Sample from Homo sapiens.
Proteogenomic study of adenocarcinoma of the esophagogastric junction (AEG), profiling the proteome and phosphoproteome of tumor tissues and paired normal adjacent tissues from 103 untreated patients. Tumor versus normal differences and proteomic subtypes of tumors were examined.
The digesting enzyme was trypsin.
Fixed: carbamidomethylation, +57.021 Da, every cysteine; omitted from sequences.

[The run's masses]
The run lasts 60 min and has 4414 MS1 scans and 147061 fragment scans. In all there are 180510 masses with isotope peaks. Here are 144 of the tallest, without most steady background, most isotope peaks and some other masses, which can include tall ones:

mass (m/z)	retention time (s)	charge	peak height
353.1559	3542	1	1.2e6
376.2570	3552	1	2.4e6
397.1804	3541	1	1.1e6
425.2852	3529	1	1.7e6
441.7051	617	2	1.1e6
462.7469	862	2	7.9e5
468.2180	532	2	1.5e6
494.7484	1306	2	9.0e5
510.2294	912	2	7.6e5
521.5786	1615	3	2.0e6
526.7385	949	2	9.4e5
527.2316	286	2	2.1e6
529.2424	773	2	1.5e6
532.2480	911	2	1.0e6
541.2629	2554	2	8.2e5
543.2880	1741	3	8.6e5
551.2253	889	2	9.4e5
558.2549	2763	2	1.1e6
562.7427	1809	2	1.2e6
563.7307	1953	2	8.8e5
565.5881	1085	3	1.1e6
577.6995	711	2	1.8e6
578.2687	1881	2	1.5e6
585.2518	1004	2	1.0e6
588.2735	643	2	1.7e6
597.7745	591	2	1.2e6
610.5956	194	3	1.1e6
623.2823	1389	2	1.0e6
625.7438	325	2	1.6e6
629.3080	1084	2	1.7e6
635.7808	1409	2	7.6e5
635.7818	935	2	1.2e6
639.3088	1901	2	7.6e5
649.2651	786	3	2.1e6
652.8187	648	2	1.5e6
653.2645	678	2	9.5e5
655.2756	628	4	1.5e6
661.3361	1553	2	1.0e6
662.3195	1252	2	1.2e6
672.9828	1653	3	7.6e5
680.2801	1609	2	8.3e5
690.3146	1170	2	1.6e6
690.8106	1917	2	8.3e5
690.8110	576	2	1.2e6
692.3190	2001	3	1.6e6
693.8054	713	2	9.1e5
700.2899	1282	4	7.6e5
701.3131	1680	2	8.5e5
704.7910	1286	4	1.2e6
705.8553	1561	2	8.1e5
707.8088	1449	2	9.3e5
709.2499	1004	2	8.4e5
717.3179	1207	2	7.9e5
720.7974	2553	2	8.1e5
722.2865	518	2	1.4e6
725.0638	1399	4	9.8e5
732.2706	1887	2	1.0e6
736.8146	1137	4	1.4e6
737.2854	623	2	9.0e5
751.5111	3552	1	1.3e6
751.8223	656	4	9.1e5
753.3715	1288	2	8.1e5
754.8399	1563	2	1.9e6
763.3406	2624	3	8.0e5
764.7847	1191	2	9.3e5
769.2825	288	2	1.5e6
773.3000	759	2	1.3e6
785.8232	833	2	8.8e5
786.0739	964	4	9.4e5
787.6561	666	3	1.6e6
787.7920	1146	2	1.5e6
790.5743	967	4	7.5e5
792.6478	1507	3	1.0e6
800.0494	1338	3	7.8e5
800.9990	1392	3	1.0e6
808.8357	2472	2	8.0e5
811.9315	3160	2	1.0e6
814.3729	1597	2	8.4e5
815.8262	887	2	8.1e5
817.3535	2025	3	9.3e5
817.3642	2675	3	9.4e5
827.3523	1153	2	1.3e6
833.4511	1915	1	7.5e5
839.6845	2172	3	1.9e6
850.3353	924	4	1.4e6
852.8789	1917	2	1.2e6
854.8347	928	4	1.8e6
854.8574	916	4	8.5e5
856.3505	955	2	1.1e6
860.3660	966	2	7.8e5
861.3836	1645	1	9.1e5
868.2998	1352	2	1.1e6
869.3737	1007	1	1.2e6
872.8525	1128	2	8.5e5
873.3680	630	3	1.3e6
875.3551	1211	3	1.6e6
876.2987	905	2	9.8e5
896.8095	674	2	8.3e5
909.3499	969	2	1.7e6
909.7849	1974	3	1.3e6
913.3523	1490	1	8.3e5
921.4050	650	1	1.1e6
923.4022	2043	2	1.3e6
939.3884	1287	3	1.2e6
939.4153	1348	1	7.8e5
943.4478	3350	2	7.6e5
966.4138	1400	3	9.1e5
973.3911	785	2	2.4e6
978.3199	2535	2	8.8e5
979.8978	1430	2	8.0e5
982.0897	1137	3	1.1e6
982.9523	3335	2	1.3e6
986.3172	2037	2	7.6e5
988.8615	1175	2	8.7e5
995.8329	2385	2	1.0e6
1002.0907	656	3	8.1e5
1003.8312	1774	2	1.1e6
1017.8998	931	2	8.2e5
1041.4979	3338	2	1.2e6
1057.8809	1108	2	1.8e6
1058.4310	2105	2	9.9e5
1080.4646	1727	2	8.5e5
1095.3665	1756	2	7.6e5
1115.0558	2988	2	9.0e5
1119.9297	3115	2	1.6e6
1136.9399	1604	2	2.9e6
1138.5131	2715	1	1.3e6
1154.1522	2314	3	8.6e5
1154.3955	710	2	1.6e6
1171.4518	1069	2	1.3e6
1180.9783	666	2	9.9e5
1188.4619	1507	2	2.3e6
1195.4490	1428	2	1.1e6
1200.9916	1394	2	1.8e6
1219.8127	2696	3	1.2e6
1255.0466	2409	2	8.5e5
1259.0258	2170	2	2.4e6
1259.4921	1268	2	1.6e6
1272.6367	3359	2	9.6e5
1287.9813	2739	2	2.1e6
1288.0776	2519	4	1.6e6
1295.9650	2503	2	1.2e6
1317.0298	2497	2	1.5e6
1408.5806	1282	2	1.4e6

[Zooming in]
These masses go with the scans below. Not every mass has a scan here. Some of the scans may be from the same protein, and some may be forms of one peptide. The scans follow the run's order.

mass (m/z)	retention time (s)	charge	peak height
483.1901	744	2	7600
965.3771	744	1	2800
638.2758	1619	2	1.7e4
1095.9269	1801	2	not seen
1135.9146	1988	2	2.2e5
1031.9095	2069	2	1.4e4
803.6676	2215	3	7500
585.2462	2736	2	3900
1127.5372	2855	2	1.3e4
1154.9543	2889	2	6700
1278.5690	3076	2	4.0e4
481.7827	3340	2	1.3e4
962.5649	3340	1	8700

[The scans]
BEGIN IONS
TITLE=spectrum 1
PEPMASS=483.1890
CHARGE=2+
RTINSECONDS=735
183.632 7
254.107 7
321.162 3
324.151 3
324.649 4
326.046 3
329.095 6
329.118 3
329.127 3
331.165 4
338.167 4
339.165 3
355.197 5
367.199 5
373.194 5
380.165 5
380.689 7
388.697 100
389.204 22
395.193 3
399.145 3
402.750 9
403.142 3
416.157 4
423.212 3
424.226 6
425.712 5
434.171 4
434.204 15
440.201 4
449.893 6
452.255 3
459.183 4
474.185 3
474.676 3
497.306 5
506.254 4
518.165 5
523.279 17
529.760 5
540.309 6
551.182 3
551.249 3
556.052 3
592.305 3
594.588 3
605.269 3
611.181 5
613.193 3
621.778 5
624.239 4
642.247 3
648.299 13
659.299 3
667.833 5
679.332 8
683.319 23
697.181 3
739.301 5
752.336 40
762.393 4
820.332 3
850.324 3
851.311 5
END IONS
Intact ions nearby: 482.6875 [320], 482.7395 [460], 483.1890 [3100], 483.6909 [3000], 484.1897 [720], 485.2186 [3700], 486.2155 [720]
Best candidate: KPEPACS[Phospho]P
How sure: confident
Other possibilities: none
Source protein: CD27 antigen (CD27, P26842)
Fragment ions: 329.13 PAC internal, 338.17 b3-NH3, 355.20 b3, 395.19 PEPA internal, 416.16 y4-H3PO4, 434.20 p-H3PO4++, 452.26 b4, 474.19 p-H2O++, 474.68 p-NH3++, 506.25 b5-NH3, 523.28 b5, 611.18 y5, 642.25 y6-H3PO4, 683.32 b6, 739.30 y7-H3PO4, 752.34 b7-H3PO4, 850.32 b7

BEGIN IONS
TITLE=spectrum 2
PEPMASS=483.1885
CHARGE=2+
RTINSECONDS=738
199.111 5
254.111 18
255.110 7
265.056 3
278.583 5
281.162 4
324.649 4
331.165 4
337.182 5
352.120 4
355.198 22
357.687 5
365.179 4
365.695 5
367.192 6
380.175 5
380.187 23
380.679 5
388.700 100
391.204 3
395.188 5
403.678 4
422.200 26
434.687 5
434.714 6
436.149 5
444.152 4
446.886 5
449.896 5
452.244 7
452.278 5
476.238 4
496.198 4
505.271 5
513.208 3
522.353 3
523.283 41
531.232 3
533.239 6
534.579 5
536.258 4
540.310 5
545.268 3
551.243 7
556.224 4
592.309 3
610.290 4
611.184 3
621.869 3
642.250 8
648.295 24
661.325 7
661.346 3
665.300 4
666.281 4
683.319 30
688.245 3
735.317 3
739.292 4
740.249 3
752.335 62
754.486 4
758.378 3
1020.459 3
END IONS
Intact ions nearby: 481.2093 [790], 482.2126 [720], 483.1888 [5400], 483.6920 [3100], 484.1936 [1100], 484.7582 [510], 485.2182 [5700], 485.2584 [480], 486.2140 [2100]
Same precursor as scan 1 and at about the same time. Shared peaks include scan 1's b3, b4, b5, b6 and y5.
Best candidate: KPEPACS[Phospho]P
How sure: confident
Other possibilities: none
Source protein: CD27 antigen (CD27, P26842)
Fragment ions: 265.06 y2-H2O, 337.18 b3-H2O, 355.20 b3, 395.19 PEPA internal, 452.24 b4, 505.27 b5-H2O, 513.21 y5-H3PO4, 523.28 b5, 611.18 y5, 642.25 y6-H3PO4, 665.30 b6-H2O, 666.28 b6-NH3, 683.32 b6, 739.29 y7-H3PO4, 752.34 b7-H3PO4

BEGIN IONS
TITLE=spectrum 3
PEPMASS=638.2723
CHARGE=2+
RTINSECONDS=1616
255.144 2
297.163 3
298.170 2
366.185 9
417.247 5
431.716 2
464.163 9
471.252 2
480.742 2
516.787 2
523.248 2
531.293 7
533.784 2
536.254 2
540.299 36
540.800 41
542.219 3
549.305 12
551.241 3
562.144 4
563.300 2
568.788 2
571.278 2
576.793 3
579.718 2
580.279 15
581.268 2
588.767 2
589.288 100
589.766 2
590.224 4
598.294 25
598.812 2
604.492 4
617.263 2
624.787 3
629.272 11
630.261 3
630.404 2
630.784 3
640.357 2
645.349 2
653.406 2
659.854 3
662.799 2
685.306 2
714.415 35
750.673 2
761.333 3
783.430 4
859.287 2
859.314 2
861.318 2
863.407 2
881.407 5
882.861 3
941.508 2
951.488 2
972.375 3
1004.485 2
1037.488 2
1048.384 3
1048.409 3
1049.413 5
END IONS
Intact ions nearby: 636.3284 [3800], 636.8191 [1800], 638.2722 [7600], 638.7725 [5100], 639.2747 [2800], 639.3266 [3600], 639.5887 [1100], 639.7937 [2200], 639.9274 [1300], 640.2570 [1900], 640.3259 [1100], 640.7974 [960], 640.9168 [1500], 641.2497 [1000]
Best candidate: RAS[Phospho]S[Phospho]PSLIER
How sure: fairly confident
Other possibilities: none
Source protein: Uncharacterized protein C1orf226 (C1orf226, A1L170)
Fragment ions: 417.25 y3, 464.16 b4-H3PO4, 542.22 b9-H2O++, 562.14 b4, 589.29 p-H3PO4++, 629.27 p-H2O++, 714.42 y6, 761.33 b7-H3PO4, 783.43 y7-H3PO4, 859.31 b7, 863.41 y7-H2O, 881.41 y7, 1048.41 y8

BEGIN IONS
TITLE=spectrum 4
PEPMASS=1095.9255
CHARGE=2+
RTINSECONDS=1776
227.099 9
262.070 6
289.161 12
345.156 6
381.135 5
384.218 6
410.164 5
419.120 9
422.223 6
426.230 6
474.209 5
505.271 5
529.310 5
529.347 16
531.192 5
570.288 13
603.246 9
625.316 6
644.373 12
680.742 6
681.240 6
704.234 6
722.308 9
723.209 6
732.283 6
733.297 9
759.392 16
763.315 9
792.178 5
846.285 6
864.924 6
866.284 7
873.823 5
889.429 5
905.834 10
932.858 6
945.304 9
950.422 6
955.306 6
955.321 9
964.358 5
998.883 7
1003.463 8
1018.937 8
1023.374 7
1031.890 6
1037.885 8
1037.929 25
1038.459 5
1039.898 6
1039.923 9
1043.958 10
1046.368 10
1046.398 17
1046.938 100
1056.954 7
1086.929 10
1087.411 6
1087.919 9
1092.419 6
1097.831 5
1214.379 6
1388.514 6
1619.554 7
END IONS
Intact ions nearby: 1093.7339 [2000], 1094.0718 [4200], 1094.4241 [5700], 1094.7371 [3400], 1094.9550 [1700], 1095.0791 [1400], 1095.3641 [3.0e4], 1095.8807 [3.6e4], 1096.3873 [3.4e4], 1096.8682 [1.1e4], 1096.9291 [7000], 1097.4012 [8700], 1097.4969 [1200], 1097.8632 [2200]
Best candidate: KTSSDDES[Phospho]EEDEDDLLQR
How sure: leaning
Other possibilities: none
Source protein: U3 small nucleolar RNA-associated protein 18 homolog (UTP18, Q9Y5J1), if the peptide is right
Fragment ions: 529.35 y4, 644.37 y5, 759.39 y6, 763.32 b7, 1003.46 y8, 1023.37 y17-NH3++, 1031.89 y17++, 1046.94 p-H3PO4++, 1086.93 p-H2O++, 1087.41 p-NH3++, 1087.92 p-NH3++ iso1

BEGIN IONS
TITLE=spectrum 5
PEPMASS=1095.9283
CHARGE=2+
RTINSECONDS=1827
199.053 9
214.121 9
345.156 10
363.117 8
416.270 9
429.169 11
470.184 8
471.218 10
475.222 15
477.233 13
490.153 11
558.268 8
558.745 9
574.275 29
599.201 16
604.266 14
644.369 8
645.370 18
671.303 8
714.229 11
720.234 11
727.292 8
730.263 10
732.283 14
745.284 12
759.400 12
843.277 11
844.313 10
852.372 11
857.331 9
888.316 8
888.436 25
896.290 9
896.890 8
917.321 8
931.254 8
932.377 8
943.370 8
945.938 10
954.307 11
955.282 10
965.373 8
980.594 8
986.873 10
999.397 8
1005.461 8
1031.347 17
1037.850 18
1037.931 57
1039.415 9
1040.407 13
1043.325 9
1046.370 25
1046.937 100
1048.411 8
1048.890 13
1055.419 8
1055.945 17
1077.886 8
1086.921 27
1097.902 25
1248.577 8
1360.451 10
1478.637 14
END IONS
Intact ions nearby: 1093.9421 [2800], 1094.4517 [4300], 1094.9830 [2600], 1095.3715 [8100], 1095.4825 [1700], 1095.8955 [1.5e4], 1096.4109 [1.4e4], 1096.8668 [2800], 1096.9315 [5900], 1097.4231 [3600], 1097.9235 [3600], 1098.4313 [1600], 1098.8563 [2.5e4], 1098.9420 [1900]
Best candidate: KTSS[Phospho]DDESEEDEDDLLQR
How sure: doubtful
Other possibilities: KTS[Phospho]SDDESEEDEDDLLQR [doubtful]; KT[Phospho]SSDDESEEDEDDLLQR [doubtful]
Source protein: U3 small nucleolar RNA-associated protein 18 homolog (UTP18, Q9Y5J1)
Fragment ions (first sequence): 416.27 y3, 599.20 b5, 644.37 y5, 714.23 b6, 759.40 y6, 843.28 b7, 888.32 b15++, 888.44 y7, 932.38 y16-H3PO4++, 1046.94 p-H3PO4++, 1086.92 p-H2O++

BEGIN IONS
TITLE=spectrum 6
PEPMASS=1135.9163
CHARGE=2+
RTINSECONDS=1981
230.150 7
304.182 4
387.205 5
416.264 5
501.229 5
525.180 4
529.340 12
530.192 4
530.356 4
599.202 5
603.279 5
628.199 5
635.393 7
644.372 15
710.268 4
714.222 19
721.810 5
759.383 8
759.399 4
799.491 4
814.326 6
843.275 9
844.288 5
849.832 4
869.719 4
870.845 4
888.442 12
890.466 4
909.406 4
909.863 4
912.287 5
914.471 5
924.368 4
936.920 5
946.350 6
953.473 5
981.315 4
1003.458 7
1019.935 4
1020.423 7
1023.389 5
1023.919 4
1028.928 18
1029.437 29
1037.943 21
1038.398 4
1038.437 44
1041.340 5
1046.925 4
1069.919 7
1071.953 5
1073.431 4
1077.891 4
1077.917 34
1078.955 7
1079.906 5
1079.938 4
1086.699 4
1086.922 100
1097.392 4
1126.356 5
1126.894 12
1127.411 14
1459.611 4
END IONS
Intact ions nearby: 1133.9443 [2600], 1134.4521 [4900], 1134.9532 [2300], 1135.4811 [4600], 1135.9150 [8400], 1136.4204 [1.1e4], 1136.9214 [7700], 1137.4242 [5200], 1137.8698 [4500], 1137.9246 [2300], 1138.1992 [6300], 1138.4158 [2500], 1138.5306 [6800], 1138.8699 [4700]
Best candidate: KTS[Phospho]SDDES[Phospho]EEDEDDLLQR
How sure: tentative
Other possibilities: KTSS[Phospho]DDES[Phospho]EEDEDDLLQR [doubtful]
Source protein: U3 small nucleolar RNA-associated protein 18 homolog (UTP18, Q9Y5J1)
Fragment ions (first sequence): 230.15 b2, 416.26 y3, 501.23 b5-H3PO4, 529.34 y4, 599.20 b5, 644.37 y5, 714.22 b6, 759.40 y6, 843.28 b7, 888.44 y7, 912.29 b8-H3PO4, 1003.46 y8, 1041.34 b9-H3PO4, 1086.92 p-H3PO4++, 1126.89 p-H2O++, 1127.41 p-NH3++, 1459.61 y12-H3PO4

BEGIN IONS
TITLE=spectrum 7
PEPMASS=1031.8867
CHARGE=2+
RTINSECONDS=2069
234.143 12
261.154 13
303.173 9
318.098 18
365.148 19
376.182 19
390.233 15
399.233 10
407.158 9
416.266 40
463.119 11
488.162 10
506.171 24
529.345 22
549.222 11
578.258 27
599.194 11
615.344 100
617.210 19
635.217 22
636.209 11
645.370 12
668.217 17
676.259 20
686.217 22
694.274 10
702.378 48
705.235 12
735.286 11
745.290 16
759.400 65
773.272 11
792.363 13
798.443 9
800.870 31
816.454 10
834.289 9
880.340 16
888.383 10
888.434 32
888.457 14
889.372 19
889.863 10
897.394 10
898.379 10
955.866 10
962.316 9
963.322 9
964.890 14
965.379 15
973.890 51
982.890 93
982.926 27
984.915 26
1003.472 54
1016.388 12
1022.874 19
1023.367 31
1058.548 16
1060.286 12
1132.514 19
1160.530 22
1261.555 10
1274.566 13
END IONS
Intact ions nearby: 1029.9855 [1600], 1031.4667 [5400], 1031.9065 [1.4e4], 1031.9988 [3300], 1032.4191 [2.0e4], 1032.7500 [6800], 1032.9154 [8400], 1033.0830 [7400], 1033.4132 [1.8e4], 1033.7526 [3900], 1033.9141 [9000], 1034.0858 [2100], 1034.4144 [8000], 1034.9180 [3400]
Best candidate: TSSDDES[Phospho]EEDEDDLLQR
How sure: fairly confident
Other possibilities: none
Source protein: U3 small nucleolar RNA-associated protein 18 homolog (UTP18, Q9Y5J1)
Fragment ions: 303.17 y2, 399.23 y3-NH3, 416.27 y3, 488.16 b5-H2O, 506.17 b5, 529.35 y4, 617.21 b6-H2O, 635.22 b6, 759.40 y6, 888.43 y7, 962.32 b9-H3PO4, 963.32 b9-H3PO4 iso1, 982.89 p-H3PO4++, 1003.47 y8, 1022.87 p-H2O++, 1023.37 p-NH3++, 1060.29 b9, 1132.51 y9, 1261.56 y10

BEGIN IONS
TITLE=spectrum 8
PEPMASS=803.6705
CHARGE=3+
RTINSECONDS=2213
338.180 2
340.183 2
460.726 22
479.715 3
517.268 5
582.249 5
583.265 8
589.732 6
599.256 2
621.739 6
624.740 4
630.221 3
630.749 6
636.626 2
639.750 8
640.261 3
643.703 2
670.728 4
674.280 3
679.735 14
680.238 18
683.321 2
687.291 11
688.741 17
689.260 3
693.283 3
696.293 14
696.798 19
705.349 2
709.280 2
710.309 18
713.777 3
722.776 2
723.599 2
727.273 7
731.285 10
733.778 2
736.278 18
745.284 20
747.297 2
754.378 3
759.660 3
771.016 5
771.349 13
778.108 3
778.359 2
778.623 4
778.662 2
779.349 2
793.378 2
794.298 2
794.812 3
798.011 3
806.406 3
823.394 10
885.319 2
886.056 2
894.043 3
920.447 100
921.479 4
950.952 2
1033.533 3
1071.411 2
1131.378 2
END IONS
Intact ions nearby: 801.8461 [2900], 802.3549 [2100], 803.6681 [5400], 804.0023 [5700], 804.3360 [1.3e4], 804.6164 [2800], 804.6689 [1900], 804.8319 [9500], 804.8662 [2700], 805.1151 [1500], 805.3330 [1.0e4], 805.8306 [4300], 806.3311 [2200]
Best candidate: YSCPREEEGS[Phospho]TIPIQEDYR
How sure: tentative
Other possibilities: YS[Phospho]CPREEEGSTIPIQEDYR [tentative]
Source protein: CD27 antigen (CD27, P26842)
Fragment ions (first sequence): 338.18 y2, 460.73 y7++, 517.27 y8++, 582.25 y4, 639.75 b11-H3PO4++, 679.74 b11-H2O++, 680.24 b11-NH3++, 688.74 b11++, 693.28 y5-NH3, 696.29 b12-H3PO4++, 696.80 b12-H3PO4++ iso1, 710.31 y5, 736.28 b12-H2O++, 745.28 b12++, 771.02 p-H3PO4+++, 771.35 p-H3PO4+++ iso1, 823.39 y6, 920.45 y7, 950.95 y16-H3PO4++, 1033.53 y8

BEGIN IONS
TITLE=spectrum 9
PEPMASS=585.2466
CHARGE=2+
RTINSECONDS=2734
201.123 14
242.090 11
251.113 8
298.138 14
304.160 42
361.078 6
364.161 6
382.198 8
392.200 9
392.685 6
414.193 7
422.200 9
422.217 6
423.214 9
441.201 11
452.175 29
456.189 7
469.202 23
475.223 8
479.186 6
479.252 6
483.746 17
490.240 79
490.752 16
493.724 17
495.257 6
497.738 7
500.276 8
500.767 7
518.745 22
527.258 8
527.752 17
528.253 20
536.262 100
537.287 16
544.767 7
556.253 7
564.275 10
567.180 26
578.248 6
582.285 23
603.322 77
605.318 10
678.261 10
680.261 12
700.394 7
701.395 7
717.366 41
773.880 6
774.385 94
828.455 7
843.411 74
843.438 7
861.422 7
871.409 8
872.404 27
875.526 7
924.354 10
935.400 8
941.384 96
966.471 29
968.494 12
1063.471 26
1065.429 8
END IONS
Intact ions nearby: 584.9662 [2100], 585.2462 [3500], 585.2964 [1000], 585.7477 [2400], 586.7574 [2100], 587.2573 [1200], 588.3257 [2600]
Best candidate: DLS[Phospho]GNLWER
How sure: confident
Other possibilities: none
Source protein: UDP-sugar transporter protein SLC35A5 (SLC35A5, Q9BS91)
Fragment ions: 201.12 a2, 298.14 b3-H3PO4, 304.16 y2, 469.20 b5-H3PO4, 490.24 y3, 536.26 p-H3PO4++, 567.18 b5, 582.29 b6-H3PO4, 603.32 y4, 680.26 b6, 717.37 y5, 774.39 y6, 843.41 y7-H3PO4, 924.35 y7-NH3, 941.38 y7

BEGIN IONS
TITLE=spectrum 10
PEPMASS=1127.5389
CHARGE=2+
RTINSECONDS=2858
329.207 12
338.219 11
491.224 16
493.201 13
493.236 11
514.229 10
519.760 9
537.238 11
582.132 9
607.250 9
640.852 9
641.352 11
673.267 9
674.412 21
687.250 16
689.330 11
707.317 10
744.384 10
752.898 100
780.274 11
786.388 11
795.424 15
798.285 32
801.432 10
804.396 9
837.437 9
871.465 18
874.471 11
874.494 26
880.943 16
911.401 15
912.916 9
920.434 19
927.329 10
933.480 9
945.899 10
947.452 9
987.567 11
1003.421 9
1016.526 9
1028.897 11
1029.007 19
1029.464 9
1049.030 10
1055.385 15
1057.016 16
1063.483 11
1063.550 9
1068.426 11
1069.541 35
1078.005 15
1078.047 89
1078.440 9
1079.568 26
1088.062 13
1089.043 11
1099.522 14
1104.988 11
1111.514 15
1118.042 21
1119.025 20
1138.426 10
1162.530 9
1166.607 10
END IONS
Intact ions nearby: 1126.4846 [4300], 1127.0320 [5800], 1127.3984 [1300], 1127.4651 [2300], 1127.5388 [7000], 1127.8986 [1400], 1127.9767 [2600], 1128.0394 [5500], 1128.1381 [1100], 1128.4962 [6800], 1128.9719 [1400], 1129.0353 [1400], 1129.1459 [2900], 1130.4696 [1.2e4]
Best candidate: no reliable match

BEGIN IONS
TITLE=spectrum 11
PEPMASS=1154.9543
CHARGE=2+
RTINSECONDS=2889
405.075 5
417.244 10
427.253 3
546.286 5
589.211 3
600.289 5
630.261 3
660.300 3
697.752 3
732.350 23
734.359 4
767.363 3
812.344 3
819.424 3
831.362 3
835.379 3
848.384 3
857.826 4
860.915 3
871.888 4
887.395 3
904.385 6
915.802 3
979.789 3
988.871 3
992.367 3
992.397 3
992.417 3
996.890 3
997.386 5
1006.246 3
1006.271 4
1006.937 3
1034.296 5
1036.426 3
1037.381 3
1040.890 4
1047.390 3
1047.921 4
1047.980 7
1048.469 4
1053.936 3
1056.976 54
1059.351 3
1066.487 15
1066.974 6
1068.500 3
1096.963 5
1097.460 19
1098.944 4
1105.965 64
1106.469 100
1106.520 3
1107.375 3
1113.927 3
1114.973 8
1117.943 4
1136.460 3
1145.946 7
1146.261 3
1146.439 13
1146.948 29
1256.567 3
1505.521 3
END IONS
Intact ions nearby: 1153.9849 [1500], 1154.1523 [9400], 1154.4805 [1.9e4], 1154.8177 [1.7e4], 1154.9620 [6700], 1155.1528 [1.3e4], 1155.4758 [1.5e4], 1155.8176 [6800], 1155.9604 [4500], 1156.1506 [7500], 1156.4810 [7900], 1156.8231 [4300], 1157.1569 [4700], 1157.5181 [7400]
Best candidate: DLSGNLWERS[Phospho]S[Phospho]GDGEELER
How sure: confident
Other possibilities: none
Source protein: UDP-sugar transporter protein SLC35A5 (SLC35A5, Q9BS91)
Fragment ions: 417.24 y3, 546.29 y4, 600.29 b6, 697.75 y11++, 732.35 y6, 904.39 y8, 988.87 y16-NH3++, 997.39 y16++, 1040.89 y17++, 1048.47 y18-H3PO4++, 1105.97 p-H3PO4++, 1106.47 p-H3PO4++ iso1, 1145.95 p-H2O++, 1146.44 p-NH3++, 1146.95 p-NH3++ iso1, 1505.52 y12-H2O

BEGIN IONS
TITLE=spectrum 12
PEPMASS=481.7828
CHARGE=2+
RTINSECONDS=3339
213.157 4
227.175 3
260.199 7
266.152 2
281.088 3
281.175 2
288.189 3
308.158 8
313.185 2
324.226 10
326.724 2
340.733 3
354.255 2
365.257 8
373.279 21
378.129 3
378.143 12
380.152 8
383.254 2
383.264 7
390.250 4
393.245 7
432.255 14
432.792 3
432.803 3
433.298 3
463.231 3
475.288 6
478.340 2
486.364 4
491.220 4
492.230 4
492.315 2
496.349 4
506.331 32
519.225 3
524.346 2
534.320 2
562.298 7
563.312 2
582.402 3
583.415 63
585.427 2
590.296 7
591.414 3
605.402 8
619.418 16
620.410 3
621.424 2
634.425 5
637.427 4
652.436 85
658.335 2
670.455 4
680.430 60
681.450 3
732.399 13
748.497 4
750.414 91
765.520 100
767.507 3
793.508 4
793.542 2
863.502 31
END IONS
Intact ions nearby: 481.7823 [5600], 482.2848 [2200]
Best candidate: VLS[Phospho]PLIIK
How sure: confident
Other possibilities: none
Source protein: E3 ubiquitin-protein ligase RNF169 (RNF169, Q8NCN4)
Fragment ions: 213.16 b2, 227.18 LI internal, 260.20 y2, 281.09 LS[Phospho] internal, 324.23 PLI internal, 326.72 y6-H3PO4++, 373.28 y3, 378.14 LS[Phospho]P internal, 380.15 b3, 383.26 y7-H3PO4++, 432.26 y7++, 432.80 p-H3PO4++, 486.36 y4, 492.32 b5-H3PO4, 562.30 a5, 583.42 y5, 590.30 b5, 605.40 b6-H3PO4, 652.44 y6-H3PO4, 732.40 y6-H2O, 750.41 y6, 765.52 y7-H3PO4, 863.50 y7

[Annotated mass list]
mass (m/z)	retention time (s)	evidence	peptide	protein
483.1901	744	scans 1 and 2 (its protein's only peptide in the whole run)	KPEPACS[Phospho]P	CD27 (rests on one peptide)
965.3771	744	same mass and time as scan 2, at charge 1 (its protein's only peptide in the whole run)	KPEPACS[Phospho]P	CD27 (rests on one peptide)
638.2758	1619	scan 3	RAS[Phospho]S[Phospho]PSLIER	C1orf226
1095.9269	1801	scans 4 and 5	KTSSDDES[Phospho]EEDEDDLLQR (uncertain)	UTP18, if the peptide is right
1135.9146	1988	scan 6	KTS[Phospho]SDDES[Phospho]EEDEDDLLQR (site uncertain)	UTP18
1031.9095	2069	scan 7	TSSDDES[Phospho]EEDEDDLLQR	UTP18
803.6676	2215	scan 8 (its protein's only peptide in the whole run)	YSCPREEEGS[Phospho]TIPIQEDYR (site uncertain)	CD27 (rests on one peptide)
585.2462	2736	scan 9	DLS[Phospho]GNLWER	SLC35A5
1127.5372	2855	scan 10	unknown	-
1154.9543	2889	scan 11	DLSGNLWERS[Phospho]S[Phospho]GDGEELER	SLC35A5
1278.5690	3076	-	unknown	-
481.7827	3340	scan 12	VLS[Phospho]PLIIK	RNF169
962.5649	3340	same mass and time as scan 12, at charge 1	VLS[Phospho]PLIIK	RNF169

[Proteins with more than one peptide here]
- Scans 1, 2 and 8: 2 peptides of CD27 antigen (CD27, P26842). These scans cover residues 234-260 of its 260 residues.
- Scans 5, 6 and 7: 2 peptides of U3 small nucleolar RNA-associated protein 18 homolog (UTP18, Q9Y5J1). These scans cover residues 203-220 of its 556 residues. Scan 4 may belong here too.
- Scans 9 and 11: 2 peptides of UDP-sugar transporter protein SLC35A5 (SLC35A5, Q9BS91). These scans cover residues 392-410 of its 424 residues.